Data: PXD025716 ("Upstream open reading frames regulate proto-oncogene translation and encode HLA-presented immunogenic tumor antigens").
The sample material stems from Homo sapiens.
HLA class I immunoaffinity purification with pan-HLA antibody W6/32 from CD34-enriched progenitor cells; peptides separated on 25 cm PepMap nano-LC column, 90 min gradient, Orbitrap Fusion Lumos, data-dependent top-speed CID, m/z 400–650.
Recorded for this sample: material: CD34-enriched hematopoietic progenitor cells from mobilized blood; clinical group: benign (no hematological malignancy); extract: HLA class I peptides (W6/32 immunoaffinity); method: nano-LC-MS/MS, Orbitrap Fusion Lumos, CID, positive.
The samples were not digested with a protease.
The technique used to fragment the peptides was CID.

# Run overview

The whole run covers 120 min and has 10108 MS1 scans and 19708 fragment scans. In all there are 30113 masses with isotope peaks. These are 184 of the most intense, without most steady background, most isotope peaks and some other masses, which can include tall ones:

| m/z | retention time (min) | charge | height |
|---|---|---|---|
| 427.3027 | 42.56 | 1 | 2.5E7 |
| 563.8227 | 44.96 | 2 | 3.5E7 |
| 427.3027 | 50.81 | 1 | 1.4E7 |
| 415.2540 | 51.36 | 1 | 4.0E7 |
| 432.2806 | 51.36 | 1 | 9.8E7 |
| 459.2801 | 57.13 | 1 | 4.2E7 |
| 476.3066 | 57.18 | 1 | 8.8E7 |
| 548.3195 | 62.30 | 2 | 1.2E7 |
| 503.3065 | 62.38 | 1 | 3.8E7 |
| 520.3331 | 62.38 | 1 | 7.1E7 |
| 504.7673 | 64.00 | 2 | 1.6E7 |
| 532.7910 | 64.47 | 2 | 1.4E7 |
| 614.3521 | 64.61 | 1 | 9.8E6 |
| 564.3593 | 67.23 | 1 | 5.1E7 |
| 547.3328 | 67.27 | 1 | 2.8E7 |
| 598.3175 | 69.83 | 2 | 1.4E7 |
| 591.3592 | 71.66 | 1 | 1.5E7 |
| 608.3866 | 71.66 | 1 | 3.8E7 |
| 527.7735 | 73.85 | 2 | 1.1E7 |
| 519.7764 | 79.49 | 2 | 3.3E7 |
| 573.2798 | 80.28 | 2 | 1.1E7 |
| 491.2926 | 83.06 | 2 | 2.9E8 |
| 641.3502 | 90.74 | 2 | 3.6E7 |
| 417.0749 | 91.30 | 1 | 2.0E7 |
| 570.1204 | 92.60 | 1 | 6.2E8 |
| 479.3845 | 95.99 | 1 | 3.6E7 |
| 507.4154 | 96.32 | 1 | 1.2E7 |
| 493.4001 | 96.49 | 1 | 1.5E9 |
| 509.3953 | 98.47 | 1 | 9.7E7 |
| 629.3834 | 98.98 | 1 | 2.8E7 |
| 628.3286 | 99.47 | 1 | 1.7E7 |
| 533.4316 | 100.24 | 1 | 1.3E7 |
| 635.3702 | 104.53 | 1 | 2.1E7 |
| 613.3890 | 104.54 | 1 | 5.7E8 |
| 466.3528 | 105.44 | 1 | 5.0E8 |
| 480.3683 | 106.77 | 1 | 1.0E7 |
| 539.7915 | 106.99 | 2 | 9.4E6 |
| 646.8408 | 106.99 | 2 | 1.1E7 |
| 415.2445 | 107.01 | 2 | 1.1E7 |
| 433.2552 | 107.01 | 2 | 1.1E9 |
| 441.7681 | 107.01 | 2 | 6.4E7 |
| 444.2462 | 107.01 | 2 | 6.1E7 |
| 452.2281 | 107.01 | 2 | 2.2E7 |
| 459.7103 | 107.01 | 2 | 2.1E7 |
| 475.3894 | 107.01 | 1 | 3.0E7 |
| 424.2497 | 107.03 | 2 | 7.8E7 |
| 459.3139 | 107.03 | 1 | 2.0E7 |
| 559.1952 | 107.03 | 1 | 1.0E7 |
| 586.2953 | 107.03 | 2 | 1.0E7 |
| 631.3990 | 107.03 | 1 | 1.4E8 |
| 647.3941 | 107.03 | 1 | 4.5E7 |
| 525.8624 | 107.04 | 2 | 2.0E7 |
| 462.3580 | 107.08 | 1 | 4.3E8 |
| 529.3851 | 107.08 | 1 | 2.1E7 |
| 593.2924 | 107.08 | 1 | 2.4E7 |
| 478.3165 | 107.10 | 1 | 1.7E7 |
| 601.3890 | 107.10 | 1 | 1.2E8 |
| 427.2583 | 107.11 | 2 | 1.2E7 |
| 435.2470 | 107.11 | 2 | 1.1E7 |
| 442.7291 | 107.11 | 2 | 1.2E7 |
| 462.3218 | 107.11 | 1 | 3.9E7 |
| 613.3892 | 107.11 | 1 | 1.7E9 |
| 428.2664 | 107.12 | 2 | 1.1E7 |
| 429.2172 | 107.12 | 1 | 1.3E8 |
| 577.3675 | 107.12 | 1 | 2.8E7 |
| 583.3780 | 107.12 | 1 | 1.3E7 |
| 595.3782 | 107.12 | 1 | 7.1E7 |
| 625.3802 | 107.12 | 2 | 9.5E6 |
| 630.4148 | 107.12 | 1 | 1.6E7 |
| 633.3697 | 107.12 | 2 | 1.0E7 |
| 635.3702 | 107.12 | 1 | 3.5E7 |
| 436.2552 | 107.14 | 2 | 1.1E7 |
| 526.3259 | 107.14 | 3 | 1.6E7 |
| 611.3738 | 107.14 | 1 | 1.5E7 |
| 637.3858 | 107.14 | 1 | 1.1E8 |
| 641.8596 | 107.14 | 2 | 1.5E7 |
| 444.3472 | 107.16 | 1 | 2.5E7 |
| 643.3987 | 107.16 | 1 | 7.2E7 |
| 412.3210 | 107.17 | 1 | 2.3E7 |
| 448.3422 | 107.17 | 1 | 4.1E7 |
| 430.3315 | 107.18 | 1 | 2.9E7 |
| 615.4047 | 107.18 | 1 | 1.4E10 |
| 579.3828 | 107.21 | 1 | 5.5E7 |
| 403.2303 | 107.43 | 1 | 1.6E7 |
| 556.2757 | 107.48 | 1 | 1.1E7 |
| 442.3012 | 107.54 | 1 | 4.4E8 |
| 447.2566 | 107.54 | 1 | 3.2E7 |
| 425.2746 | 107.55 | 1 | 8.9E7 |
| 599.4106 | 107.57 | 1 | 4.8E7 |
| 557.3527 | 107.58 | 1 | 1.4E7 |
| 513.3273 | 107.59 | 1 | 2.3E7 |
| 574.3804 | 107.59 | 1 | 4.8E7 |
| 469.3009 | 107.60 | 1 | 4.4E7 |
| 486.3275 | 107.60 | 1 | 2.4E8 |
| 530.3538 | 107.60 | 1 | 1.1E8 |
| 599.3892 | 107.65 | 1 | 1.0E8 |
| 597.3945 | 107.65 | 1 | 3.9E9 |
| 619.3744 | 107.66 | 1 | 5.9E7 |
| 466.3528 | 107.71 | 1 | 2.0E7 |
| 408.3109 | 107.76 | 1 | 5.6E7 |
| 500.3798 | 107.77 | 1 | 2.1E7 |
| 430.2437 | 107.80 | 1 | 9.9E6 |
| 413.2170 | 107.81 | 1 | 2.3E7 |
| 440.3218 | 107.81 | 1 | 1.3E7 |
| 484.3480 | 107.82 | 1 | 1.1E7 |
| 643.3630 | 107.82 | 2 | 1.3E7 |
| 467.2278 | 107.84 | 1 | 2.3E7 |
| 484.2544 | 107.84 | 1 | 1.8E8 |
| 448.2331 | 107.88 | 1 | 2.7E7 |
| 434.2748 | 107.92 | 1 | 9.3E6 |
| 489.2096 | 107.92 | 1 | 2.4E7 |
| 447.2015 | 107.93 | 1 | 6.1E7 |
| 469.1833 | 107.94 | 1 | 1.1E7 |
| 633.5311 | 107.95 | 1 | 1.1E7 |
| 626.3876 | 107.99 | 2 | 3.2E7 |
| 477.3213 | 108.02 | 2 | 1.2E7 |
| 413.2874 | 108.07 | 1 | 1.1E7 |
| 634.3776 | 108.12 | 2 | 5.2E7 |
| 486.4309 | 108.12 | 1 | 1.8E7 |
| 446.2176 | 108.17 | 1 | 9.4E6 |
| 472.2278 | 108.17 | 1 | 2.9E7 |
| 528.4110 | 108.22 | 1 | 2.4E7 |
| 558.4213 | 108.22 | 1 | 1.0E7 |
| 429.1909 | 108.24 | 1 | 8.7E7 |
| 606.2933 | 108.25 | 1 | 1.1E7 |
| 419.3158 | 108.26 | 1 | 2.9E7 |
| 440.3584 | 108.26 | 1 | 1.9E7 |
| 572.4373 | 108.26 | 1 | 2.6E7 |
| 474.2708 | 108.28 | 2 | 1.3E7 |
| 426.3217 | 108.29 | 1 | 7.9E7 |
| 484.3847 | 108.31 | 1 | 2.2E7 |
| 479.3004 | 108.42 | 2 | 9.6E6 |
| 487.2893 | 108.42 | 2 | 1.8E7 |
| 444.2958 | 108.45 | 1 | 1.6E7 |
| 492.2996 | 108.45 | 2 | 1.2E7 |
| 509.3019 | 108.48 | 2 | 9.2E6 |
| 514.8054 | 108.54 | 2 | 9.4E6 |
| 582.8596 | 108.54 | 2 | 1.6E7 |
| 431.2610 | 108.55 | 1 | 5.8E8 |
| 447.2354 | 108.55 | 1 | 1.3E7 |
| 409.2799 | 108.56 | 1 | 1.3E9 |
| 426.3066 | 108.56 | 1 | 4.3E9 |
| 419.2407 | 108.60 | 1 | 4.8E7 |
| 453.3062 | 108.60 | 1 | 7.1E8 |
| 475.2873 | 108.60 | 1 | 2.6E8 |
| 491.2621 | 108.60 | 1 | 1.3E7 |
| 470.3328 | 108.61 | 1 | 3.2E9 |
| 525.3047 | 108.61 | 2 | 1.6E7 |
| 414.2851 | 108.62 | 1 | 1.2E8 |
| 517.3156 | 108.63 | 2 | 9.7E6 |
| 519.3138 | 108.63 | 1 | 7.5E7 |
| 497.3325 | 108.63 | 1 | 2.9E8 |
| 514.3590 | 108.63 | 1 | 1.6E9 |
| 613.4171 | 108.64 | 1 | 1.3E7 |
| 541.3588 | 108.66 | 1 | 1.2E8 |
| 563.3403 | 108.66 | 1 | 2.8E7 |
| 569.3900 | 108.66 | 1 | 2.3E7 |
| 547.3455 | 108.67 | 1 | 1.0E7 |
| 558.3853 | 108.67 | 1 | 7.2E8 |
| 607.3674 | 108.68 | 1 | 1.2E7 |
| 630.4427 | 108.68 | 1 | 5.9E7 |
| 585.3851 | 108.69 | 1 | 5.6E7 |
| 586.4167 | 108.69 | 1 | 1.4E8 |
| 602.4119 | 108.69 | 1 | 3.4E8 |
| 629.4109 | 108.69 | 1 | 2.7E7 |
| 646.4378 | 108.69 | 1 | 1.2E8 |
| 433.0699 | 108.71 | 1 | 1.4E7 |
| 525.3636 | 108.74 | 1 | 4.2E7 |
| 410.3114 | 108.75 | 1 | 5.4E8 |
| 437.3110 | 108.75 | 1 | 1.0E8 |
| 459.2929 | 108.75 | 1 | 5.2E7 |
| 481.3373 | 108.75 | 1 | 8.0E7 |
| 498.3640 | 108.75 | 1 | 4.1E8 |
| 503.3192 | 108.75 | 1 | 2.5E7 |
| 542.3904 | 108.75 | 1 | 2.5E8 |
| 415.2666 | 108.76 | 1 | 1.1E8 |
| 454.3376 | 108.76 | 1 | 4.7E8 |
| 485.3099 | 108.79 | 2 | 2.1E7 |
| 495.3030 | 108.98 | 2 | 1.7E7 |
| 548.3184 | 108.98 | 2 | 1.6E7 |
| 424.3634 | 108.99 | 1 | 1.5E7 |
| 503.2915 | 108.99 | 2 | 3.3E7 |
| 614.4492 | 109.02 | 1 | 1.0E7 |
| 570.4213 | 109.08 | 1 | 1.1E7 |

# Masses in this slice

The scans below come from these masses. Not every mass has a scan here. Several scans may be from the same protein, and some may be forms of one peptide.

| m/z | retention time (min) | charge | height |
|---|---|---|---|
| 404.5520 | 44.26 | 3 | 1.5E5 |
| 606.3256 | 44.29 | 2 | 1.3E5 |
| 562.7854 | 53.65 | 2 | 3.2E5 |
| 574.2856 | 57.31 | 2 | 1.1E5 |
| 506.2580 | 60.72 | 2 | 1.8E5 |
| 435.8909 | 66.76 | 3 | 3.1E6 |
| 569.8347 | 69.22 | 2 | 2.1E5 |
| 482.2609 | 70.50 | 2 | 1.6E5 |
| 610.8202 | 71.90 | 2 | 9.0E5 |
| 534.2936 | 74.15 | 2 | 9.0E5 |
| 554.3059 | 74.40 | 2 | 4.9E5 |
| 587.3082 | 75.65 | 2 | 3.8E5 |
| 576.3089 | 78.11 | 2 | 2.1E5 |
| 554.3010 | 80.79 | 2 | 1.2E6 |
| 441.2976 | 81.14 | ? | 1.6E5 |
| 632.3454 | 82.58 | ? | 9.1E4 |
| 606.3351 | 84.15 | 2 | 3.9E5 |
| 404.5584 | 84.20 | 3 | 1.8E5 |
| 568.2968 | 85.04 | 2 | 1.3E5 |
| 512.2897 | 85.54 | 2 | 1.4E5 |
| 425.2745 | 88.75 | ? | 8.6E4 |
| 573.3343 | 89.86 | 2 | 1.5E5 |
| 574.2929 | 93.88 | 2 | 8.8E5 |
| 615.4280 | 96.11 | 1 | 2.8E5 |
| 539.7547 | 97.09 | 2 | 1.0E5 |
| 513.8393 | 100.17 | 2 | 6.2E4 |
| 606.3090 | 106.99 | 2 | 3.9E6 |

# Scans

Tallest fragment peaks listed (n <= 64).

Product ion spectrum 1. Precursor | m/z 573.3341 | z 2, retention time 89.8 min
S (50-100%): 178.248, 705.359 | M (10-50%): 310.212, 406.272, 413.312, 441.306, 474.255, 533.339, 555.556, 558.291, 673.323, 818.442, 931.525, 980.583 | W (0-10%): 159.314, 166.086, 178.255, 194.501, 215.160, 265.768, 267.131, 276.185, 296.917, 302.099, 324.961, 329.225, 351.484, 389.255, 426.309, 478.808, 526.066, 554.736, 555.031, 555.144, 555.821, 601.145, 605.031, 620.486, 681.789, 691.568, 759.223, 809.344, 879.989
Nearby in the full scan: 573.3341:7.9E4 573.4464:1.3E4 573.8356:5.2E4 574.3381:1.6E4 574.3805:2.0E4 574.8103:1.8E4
Top candidate: LTLLFKYTF
Posterior probability: 99%
Competing matches: none in contention
Annotated peaks:
705.359,y5+
980.583,b8+
931.525,y7+
310.212,b3-H2O+
818.442,y6+
441.306,b4+
413.312,a4+
558.291,y4+
389.255,internal LFK
267.131,y2+
166.086,y1+

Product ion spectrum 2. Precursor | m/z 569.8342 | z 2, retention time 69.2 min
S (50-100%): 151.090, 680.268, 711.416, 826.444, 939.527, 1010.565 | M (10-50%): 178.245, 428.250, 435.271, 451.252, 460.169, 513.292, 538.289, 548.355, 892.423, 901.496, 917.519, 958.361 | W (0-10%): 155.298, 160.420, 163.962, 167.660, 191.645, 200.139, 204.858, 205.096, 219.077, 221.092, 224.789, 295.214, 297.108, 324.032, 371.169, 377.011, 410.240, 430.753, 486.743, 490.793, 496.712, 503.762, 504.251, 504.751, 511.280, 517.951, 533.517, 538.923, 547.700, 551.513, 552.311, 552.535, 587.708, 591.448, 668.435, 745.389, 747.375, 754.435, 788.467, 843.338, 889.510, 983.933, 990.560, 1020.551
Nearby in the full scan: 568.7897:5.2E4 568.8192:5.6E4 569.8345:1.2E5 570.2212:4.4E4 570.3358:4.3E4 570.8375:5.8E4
Top candidate: KAIDYIRFL
Posterior probability: 99%
Competing matches: none in contention
Annotated peaks:
711.416,y5+
1010.565,y8+
826.444,y6+
939.527,y7+
428.250,b4+
435.271,y3+
548.355,y4+
200.139,b2+
410.240,b4-H2O+
295.214,b3-H2O+
430.753,b7++

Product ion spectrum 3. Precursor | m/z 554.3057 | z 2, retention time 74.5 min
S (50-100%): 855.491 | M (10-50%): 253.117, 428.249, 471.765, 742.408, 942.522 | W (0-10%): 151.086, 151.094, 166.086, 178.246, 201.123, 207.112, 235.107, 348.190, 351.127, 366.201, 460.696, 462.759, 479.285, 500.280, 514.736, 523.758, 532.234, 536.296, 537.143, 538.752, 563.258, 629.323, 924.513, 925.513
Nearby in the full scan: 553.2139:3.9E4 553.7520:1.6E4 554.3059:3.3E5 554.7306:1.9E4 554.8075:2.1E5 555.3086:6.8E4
Top candidate: RTIEEIISF
Posterior probability: 99%
Competing matches: none in contention
Annotated peaks:
855.491,b7+
253.117,y2+
471.765,b8++
942.522,b8+
742.408,b6+
428.249,b7++
366.201,y3+
166.086,y1+
462.759,b8-H2O++
629.323,b5+
925.513,b8-H2O+ isotope
235.107,y2-H2O+
924.513,b8-H2O+
500.280,b4+
201.123,internal IS
348.190,y3-H2O+
479.285,y4+

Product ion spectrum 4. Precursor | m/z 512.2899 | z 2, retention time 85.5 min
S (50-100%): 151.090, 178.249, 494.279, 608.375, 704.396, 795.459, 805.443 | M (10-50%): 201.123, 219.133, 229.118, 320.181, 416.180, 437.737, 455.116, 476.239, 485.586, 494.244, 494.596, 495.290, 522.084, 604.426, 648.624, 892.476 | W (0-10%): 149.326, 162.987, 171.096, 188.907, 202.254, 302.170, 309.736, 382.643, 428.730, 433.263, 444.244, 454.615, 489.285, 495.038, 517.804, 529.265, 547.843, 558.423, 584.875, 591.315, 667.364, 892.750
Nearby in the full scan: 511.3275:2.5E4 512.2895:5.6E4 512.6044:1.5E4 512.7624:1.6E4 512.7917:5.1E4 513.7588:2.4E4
Top candidate: DIKSFITSI
Posterior probability: 99%
Competing matches: none in contention
Annotated peaks:
704.396,b6+
795.459,y7+
805.443,b7+
892.476,b8+
320.181,y3+
437.737,b8-H2O++
219.133,y2+
201.123,a2+
229.118,b2+
591.315,b5+
302.170,y3-H2O+
667.364,y6+
433.263,y4+
444.244,b4+
Apparently also in the isolation window: AVNPIIYSF [z=2] - y3+ 416.180, b5+ 495.290, y4+ 529.265, b6+ 608.375

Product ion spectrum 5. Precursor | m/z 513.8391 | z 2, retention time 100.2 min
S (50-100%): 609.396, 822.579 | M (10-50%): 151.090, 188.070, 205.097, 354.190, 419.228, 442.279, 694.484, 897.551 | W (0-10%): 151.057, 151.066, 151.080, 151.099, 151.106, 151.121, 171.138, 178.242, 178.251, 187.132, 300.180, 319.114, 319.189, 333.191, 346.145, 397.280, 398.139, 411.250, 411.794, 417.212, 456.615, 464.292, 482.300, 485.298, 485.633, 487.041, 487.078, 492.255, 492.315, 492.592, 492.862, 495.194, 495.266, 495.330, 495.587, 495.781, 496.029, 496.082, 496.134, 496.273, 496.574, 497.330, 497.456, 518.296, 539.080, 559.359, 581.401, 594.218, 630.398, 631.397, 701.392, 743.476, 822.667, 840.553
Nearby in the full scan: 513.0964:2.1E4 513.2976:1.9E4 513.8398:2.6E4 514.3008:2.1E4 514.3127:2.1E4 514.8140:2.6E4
Top candidate: VALLALLKW
Posterior probability: 99%
Competing matches: none in contention
Annotated peaks:
822.579,b8+
205.097,y1+
694.484,b7+
581.401,b6+
411.794,b8++
333.191,y2+
630.398,y5+
397.280,b4+
743.476,y6+
559.359,y4+

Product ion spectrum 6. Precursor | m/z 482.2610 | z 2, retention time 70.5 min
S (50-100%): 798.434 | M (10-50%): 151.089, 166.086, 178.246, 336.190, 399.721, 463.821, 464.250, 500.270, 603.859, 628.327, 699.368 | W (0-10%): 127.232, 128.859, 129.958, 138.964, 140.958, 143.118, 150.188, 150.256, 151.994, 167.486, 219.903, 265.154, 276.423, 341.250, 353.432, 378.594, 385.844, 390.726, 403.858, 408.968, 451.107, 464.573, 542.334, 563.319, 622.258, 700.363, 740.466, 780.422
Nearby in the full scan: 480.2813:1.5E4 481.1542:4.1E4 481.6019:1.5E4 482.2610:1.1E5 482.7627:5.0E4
Top candidate: ISAEVQAVF
Posterior probability: 99%
Competing matches: none in contention
Annotated peaks:
798.434,b8+
628.327,b6+
166.086,y1+
464.250,y4+
500.270,b5+
336.190,y3+
699.368,b7+
780.422,b8-H2O+
563.319,y5+
265.154,y2+

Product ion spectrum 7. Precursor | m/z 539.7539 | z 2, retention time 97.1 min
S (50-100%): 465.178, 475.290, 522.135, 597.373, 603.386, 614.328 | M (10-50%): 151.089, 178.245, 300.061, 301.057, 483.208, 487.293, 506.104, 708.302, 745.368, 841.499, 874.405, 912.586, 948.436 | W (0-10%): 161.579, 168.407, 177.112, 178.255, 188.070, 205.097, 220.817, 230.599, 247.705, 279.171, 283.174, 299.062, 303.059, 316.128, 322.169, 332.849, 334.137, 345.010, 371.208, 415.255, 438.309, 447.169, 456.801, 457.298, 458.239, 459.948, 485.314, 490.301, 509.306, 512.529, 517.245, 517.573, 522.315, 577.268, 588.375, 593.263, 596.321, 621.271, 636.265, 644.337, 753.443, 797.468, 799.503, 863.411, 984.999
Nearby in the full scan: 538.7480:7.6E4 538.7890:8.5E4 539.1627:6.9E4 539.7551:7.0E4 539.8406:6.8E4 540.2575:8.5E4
Top candidate: LAWSGVMEW
Posterior probability: 99%
Competing matches: none in contention
Annotated peaks:
614.328,b6+
465.178,y3+
874.405,b8+
745.368,b7+
708.302,y6+
371.208,b3+
316.128,y2-H2O+
205.097,y1+
447.169,y3-H2O+
596.321,b6-H2O+
458.239,b4+
621.271,y5+
334.137,y2+
Apparently also in the isolation window: KTFLIPVLF [z=2] - y2+ 279.171, y4+ 475.290, b4+ 490.301, y5+ 588.375, b5+ 603.386, b7+ 799.503, b8+ 912.586

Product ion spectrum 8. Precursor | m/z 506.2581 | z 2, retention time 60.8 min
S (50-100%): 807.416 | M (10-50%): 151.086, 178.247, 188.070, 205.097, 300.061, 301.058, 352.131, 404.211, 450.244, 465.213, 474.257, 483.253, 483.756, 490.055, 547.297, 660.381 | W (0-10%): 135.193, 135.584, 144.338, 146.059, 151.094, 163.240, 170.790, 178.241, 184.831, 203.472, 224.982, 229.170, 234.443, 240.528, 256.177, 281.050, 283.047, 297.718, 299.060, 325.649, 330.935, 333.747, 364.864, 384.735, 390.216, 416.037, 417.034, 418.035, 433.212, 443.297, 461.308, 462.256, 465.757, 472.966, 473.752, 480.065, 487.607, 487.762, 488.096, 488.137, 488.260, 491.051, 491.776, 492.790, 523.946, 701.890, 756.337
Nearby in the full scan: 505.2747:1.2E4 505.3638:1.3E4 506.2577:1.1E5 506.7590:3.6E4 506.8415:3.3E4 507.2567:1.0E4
Top candidate: RVYGALM[Oxidation]W
Posterior probability: 99%
Competing matches: none in contention
Annotated peaks:
807.416,b7+
660.381,b6+
205.097,y1+
352.131,y2+
547.297,b5+
404.211,b7++
474.257,prec-CH4SO++
465.213,y3+
256.177,b2+
756.337,y6+

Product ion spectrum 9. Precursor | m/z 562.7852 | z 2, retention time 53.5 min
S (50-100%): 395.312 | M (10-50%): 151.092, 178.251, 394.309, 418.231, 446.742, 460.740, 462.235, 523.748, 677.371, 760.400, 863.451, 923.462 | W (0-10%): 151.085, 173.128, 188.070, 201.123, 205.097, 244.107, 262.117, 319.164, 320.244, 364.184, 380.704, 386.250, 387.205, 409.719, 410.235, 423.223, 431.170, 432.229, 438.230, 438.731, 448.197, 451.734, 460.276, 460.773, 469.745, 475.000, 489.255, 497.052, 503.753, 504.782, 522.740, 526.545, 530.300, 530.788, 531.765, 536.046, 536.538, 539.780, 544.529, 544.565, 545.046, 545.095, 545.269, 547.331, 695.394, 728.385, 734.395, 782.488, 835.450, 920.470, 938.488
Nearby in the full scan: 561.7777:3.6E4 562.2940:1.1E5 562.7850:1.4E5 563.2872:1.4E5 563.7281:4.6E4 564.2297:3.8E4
Top candidate: RTKSGFWGW
Posterior probability: 99%
Competing matches: none in contention
Annotated peaks:
677.371,b6+
863.451,b7+
460.740,b8++
920.470,b8+
448.197,y3+
432.229,b7++
386.250,b3+
262.117,y2+
451.734,b8-H2O++
423.223,b7-H2O++
244.107,y2-H2O+
530.300,b5+
205.097,y1+
835.450,a7+

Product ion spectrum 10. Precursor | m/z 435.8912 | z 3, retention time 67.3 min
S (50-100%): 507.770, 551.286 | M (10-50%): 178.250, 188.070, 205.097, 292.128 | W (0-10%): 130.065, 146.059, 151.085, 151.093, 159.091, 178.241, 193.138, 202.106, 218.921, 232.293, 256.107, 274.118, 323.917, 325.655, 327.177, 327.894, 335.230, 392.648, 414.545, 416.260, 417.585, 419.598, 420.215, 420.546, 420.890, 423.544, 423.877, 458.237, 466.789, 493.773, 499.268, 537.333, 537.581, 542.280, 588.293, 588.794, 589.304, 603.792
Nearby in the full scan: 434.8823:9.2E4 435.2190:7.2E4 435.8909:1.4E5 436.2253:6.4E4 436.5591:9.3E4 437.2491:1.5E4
Top candidate: QYIQDRIPSW
Posterior probability: 90%
Competing matches: none in contention
Annotated peaks:
507.770,b8++
551.286,b9++
292.128,b2+
205.097,y1+
542.280,b9-H2O++
274.118,b2-H2O+
589.304,y9++
159.091,W immonium

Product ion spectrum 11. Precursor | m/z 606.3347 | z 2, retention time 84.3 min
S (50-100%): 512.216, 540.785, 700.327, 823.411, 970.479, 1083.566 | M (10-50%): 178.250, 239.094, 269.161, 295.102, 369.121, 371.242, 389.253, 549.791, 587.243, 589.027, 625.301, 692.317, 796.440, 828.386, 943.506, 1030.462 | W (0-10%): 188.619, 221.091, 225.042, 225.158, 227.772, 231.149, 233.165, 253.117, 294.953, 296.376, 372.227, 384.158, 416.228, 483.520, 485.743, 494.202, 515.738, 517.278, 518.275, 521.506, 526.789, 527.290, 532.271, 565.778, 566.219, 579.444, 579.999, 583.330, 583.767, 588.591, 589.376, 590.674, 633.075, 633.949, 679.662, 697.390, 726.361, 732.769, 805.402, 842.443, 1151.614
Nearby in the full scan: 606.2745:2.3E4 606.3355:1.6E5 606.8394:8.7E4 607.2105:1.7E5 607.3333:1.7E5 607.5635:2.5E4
Top candidate: KLFPFYFHI
Posterior probability: 99%
Competing matches: none in contention
Annotated peaks:
823.411,y6+
540.785,b8++
970.479,y7+
1083.566,y8+
943.506,b7+
371.242,b3-H2O+
389.253,b3+
796.440,b6+
269.161,y2+
692.317,internal PFYFH
372.227,b3-NH3+
726.361,y5+
485.743,y7++
416.228,y3+
532.271,b8-NH3++
225.158,b2-NH3+

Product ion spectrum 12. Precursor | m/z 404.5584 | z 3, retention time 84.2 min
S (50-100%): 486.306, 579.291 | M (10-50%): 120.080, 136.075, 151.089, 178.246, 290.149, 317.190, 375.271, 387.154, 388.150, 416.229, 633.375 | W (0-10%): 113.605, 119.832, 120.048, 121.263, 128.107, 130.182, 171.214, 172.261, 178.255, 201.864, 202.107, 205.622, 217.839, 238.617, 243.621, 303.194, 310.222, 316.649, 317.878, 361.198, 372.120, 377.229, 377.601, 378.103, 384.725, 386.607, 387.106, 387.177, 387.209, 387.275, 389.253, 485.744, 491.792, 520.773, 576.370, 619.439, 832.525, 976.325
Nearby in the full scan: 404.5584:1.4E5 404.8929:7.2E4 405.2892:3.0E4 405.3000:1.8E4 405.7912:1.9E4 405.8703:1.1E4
Same neutral mass as scan 11, at another charge and at about the same time. The peaks in common include scan 11's b3+, y3+ and y7++.
Top candidate: KLFPFYFHI
Posterior probability: 98%
Competing matches: none in contention
Annotated peaks:
579.291,y4+
486.306,b4+
633.375,b5+
416.229,y3+
290.149,y4++
120.080,F immonium
317.190,b5++
136.075,Y immonium
389.253,b3+
485.744,y7++

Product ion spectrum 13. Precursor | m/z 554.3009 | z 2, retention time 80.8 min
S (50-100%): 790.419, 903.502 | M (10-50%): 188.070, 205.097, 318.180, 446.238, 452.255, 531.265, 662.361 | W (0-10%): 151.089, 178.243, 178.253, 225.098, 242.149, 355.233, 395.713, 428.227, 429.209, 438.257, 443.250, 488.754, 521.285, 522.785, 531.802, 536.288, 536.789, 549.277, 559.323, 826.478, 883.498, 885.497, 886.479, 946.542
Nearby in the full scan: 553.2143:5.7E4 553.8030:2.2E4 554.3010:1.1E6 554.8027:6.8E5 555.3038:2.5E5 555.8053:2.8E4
Top candidate: HSGPGLLQLW
Posterior probability: 99%
Competing matches: none in contention
Annotated peaks:
903.502,b9+
790.419,b8+
452.255,b9++
318.180,y2+
662.361,b7+
531.265,b6-H2O+
205.097,y1+
446.238,y3+
559.323,y4+
549.277,b6+
242.149,internal LQ
355.233,internal LLQ
443.250,b9-H2O++
428.227,y3-H2O+
429.209,y3-NH3+
395.713,b8++
826.478,y7+
886.479,b9-NH3+
883.498,y8+
885.497,b9-H2O+
225.098,b2+
521.285,a6+

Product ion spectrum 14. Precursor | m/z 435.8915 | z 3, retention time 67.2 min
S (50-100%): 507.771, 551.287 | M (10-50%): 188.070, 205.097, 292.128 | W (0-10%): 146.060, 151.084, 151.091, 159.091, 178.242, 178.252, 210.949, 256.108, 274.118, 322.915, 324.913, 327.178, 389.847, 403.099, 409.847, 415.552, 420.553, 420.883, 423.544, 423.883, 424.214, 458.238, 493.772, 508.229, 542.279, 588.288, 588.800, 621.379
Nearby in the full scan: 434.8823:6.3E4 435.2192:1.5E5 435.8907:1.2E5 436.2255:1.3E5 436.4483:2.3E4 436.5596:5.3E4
The same precursor as scan 10 and at about the same time. Recurring here: that scan's b2+, b8++, b9++ and y1+.
Top candidate: QYIQDRIPSW
Posterior probability: 85%
Competing matches: none in contention
Annotated peaks:
507.771,b8++
551.287,b9++
292.128,b2+
205.097,y1+
274.118,b2-H2O+
542.279,b9-H2O++
159.091,W immonium

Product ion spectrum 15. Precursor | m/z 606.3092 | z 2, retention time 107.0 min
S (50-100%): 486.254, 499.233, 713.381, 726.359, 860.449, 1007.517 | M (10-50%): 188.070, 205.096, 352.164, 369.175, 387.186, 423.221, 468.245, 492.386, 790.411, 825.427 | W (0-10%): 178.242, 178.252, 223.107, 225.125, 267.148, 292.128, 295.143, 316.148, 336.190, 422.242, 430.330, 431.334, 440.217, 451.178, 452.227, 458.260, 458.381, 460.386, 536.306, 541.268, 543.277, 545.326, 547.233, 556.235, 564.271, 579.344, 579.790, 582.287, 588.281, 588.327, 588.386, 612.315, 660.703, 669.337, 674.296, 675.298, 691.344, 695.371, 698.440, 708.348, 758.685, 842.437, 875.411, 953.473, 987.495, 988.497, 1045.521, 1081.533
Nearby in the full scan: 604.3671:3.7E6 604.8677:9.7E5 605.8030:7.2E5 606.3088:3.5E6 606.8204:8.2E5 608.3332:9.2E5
Top candidate: AVSEVGGLFFW
Posterior probability: 99%
Competing matches: none in contention
Annotated peaks:
726.359,y6+
713.381,b8+
1007.517,b10+
486.254,b5+
499.233,y3+
860.449,b9+
352.164,y2+
825.427,y7+
387.186,b4+
468.245,b5-H2O+
205.096,y1+
369.175,b4-H2O+
669.337,y5+
695.371,b8-H2O+
543.277,b6+
582.287,b7-H2O+
458.260,a5+
295.143,internal FF
612.315,y4+
316.148,internal VSE
842.437,b9-H2O+
267.148,internal FF-CO
Apparently also in the isolation window: LLWDYVYQL [z=2] - y3+ 423.221, b5+ 691.344, b6+ 790.411, b7+ 953.473, b8+ 1081.533

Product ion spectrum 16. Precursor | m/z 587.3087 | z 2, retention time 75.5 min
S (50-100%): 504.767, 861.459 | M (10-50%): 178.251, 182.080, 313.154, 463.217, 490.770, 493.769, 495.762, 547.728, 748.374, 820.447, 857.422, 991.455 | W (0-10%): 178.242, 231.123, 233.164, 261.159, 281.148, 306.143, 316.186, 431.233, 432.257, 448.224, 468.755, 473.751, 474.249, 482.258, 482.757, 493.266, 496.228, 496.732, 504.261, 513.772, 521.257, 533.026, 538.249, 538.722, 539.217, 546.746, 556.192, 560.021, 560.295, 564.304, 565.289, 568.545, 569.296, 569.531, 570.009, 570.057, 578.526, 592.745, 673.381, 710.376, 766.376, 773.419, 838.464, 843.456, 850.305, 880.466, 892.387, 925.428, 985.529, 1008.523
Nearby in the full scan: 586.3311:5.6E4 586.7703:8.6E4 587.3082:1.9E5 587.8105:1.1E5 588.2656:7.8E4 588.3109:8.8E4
Top candidate: TSFKHFIFF
Posterior probability: 99%
Competing matches: none in contention
Annotated peaks:
861.459,b7+
504.767,b8++
313.154,y2+
748.374,b6+
495.762,b8-H2O++
493.769,y7++ isotope
1008.523,b8+
431.233,b7++
493.266,y7++
985.529,y7+
843.456,b7-H2O+
838.464,y6+
261.159,internal FI
233.164,internal FI-CO
560.295,internal FKHF

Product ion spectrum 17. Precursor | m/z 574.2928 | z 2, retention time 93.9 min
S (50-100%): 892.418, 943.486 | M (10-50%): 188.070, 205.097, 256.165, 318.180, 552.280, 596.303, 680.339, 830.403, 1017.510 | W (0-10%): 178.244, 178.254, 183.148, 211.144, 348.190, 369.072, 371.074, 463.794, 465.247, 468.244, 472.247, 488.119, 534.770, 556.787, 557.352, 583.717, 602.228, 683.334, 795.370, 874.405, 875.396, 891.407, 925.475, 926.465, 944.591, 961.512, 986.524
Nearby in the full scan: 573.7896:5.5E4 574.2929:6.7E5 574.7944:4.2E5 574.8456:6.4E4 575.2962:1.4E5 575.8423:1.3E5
Top candidate: AALPDQSFLW
Posterior probability: 99%
Competing matches: none in contention
Annotated peaks:
892.418,y7+
943.486,b9+
596.303,b6+
552.280,y4+
205.097,y1+
830.403,b8+
256.165,b3+
318.180,y2+
680.339,y5+
683.334,b7+
211.144,internal LP
468.244,b5+
465.247,y3+
926.465,b9-NH3+
874.405,y7-H2O+
875.396,y7-NH3+
925.475,b9-H2O+
795.370,y6+
348.190,internal SFL
183.148,internal LP-CO

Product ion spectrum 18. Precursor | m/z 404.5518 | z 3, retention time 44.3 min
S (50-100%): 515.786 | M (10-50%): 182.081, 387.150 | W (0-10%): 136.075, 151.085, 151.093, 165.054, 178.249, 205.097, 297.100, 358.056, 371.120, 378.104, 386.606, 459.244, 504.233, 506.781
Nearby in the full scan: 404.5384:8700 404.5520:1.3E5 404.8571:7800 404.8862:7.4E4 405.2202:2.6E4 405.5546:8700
Top candidate: KLQEDRFLY
Posterior probability: 90%
Competing matches: none in contention
Annotated peaks:
515.786,b8++
182.081,y1+
136.075,Y immonium
506.781,b8-H2O++
459.244,b7++

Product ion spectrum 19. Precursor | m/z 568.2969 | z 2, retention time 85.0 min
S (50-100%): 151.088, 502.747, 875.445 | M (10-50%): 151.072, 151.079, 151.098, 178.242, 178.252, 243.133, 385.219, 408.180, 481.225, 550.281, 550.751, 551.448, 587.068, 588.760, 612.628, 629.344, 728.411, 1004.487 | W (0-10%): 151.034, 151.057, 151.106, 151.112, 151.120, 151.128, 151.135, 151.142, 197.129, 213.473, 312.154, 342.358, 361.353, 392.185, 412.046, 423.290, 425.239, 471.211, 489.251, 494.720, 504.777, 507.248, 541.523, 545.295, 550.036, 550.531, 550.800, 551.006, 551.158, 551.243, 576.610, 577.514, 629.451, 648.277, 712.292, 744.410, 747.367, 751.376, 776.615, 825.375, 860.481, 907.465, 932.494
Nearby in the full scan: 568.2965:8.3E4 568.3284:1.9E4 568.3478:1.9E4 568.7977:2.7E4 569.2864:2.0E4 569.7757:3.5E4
Top candidate: DIRLMVM[Oxidation]EI
Posterior probability: 99%
Competing matches: none in contention
Annotated peaks:
502.747,b8++
875.445,b7+
1004.487,b8+
728.411,b6+
629.344,b5+
243.133,y2-H2O+
408.180,y3+
385.219,b3+
751.376,y6+
507.248,y4+
907.465,y7+

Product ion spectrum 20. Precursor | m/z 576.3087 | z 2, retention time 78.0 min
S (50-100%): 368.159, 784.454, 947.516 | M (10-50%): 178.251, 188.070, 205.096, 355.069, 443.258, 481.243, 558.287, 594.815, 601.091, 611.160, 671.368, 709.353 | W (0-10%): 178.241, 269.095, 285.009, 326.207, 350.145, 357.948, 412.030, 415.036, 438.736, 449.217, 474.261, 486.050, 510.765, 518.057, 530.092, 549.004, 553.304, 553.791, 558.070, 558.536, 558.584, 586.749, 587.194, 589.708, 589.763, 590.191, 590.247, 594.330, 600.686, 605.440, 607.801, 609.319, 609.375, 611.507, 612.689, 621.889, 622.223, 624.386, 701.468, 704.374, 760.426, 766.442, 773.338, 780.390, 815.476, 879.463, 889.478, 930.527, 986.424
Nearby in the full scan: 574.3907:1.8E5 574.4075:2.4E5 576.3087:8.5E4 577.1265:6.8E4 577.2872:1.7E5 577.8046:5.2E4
Top candidate: GSKVADLLYW
Posterior probability: 99%
Competing matches: none in contention
Annotated peaks:
947.516,b9+
784.454,b8+
368.159,y2+
205.096,y1+
443.258,b5+
709.353,y5+
671.368,b7+
481.243,y3+
558.287,b6+
594.330,y4+
766.442,b8-H2O+
879.463,y7+
780.390,y6+
474.261,b9++

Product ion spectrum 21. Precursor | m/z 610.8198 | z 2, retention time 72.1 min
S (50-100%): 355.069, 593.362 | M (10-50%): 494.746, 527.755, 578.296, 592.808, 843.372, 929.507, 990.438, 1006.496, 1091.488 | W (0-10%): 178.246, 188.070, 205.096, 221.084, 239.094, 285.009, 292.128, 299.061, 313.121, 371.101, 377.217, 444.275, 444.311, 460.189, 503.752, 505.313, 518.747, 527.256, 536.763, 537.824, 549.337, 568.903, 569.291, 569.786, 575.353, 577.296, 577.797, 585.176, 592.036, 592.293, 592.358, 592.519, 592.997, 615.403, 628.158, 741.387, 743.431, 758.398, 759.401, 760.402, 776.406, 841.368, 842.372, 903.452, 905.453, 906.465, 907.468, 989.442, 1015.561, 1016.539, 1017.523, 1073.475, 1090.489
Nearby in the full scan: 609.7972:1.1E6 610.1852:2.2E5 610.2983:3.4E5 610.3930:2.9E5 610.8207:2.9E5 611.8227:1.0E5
Top candidate: ITTEGKLWSW
Posterior probability: 99%
Competing matches: none in contention
Annotated peaks:
494.746,y8-H2O++
1006.496,y8+
929.507,b8+
1016.539,b9+
292.128,y2+
776.406,y6+
503.752,y8++
906.465,y7+ isotope
905.453,y7+
205.096,y1+
758.398,y6-H2O+
743.431,b7+

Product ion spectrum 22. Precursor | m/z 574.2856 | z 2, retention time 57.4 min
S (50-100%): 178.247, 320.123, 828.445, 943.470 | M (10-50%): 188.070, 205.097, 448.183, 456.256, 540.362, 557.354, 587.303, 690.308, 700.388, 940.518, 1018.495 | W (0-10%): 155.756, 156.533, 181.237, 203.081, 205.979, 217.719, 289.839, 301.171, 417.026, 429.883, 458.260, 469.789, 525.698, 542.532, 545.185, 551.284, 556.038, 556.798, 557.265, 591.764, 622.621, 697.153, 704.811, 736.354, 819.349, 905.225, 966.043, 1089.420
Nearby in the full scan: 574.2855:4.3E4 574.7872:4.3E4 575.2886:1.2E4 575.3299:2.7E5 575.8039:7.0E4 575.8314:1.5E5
Top candidate: KSIEELQDW
Posterior probability: 99%
Competing matches: none in contention
Annotated peaks:
943.470,b8+
828.445,b7+
320.123,y2+
700.388,b6+
205.097,y1+
587.303,b5+
448.183,y3+
690.308,y5+
458.260,b4+
819.349,y6+

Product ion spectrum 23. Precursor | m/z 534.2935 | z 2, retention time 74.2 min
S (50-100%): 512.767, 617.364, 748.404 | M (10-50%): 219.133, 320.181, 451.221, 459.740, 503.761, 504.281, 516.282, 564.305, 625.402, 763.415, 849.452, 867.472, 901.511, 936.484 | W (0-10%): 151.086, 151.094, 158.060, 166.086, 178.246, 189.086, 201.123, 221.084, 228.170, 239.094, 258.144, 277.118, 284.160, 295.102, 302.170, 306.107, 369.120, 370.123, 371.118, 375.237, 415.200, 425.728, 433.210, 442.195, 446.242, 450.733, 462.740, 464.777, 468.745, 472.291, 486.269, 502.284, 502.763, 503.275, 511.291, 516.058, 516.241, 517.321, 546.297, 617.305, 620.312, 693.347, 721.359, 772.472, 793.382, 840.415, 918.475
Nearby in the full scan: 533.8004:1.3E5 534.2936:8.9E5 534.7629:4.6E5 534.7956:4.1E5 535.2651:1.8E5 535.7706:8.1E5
Top candidate: KVFELMTSL
Posterior probability: 99%
Competing matches: none in contention
Annotated peaks:
748.404,b6+
617.364,b5+
451.221,y4+
849.452,b7+
320.181,y3+
936.484,b8+
504.281,b4+
219.133,y2+
459.740,b8-H2O++
564.305,y5+
693.347,y6+
375.237,b3+
840.415,y7+
277.118,internal FE
433.210,y4-H2O+
189.086,internal TS
302.170,y3-H2O+
546.297,y5-H2O+
468.745,b8++
201.123,y2-H2O+
228.170,b2+
918.475,b8-H2O+
486.269,b4-H2O+
Apparently also in the isolation window: KVGQIVFEF [z=2] - y1+ 166.086, y3+ 442.195, b6+ 625.402, b7+ 772.472, b8+ 901.511

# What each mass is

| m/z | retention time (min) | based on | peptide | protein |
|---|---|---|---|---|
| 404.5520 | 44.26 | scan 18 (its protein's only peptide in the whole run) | KLQEDRFLY | ESPL1 (rests on one peptide) |
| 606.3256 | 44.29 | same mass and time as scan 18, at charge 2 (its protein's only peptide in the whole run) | KLQEDRFLY | ESPL1 (rests on one peptide) |
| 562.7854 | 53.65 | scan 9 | RTKSGFWGW | ANKRD13A |
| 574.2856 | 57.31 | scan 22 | KSIEELQDW | DPYD |
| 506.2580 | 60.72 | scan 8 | RVYGALM[Oxidation]W | EHD2 (or a close relative) |
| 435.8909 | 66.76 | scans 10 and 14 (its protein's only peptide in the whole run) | QYIQDRIPSW | LAMB1 (rests on one peptide) |
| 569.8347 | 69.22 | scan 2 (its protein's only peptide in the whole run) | KAIDYIRFL | SREBF1 (rests on one peptide) |
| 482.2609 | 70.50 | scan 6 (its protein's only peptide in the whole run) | ISAEVQAVF | EXOSC2 (rests on one peptide) |
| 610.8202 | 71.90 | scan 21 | ITTEGKLWSW | RCC2 |
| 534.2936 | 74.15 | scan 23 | KVFELMTSL | PSME1 |
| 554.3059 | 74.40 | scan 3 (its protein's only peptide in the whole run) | RTIEEIISF | LRRC8D (rests on one peptide) |
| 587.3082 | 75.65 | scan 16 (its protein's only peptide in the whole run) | TSFKHFIFF | MOB1A (or a close relative) (rests on one peptide) |
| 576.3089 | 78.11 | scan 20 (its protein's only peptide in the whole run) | GSKVADLLYW | RTN2 (rests on one peptide) |
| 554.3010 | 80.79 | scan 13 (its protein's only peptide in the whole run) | HSGPGLLQLW | GTF3C2 (rests on one peptide) |
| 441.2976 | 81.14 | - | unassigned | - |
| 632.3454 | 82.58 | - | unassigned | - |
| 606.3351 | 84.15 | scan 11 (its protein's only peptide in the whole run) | KLFPFYFHI | TMEM205 (rests on one peptide) |
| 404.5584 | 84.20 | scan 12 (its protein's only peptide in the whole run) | KLFPFYFHI | TMEM205 (rests on one peptide) |
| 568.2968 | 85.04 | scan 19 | DIRLMVM[Oxidation]EI | PSME1 |
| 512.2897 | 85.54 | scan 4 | DIKSFITSI | DPYD |
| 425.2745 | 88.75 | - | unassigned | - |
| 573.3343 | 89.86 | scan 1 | LTLLFKYTF | XPO6 |
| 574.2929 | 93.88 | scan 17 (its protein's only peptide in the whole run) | AALPDQSFLW | PDCD6 (rests on one peptide) |
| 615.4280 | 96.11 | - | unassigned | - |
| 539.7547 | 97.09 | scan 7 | LAWSGVMEW | PTOV1 |
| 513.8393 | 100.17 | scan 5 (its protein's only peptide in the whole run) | VALLALLKW | TBXAS1 (rests on one peptide) |
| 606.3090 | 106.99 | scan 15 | AVSEVGGLFFW | RCC2 |

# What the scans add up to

- Scans 4 and 22: 2 peptides of Dihydropyrimidine dehydrogenase [NADP(+)] (DPYD, Q12882). These scans cover residues 96-104 and 841-849 of its 1025 residues.
- Scans 15 and 21: 2 peptides of Protein RCC2 (RCC2, Q9P258). These scans cover residues 165-174 and 398-408 of its 522 residues.
- Scans 19 and 23: 2 peptides of Proteasome activator complex subunit 1 (PSME1, Q06323). These scans cover residues 155-163 and 211-219 of its 249 residues.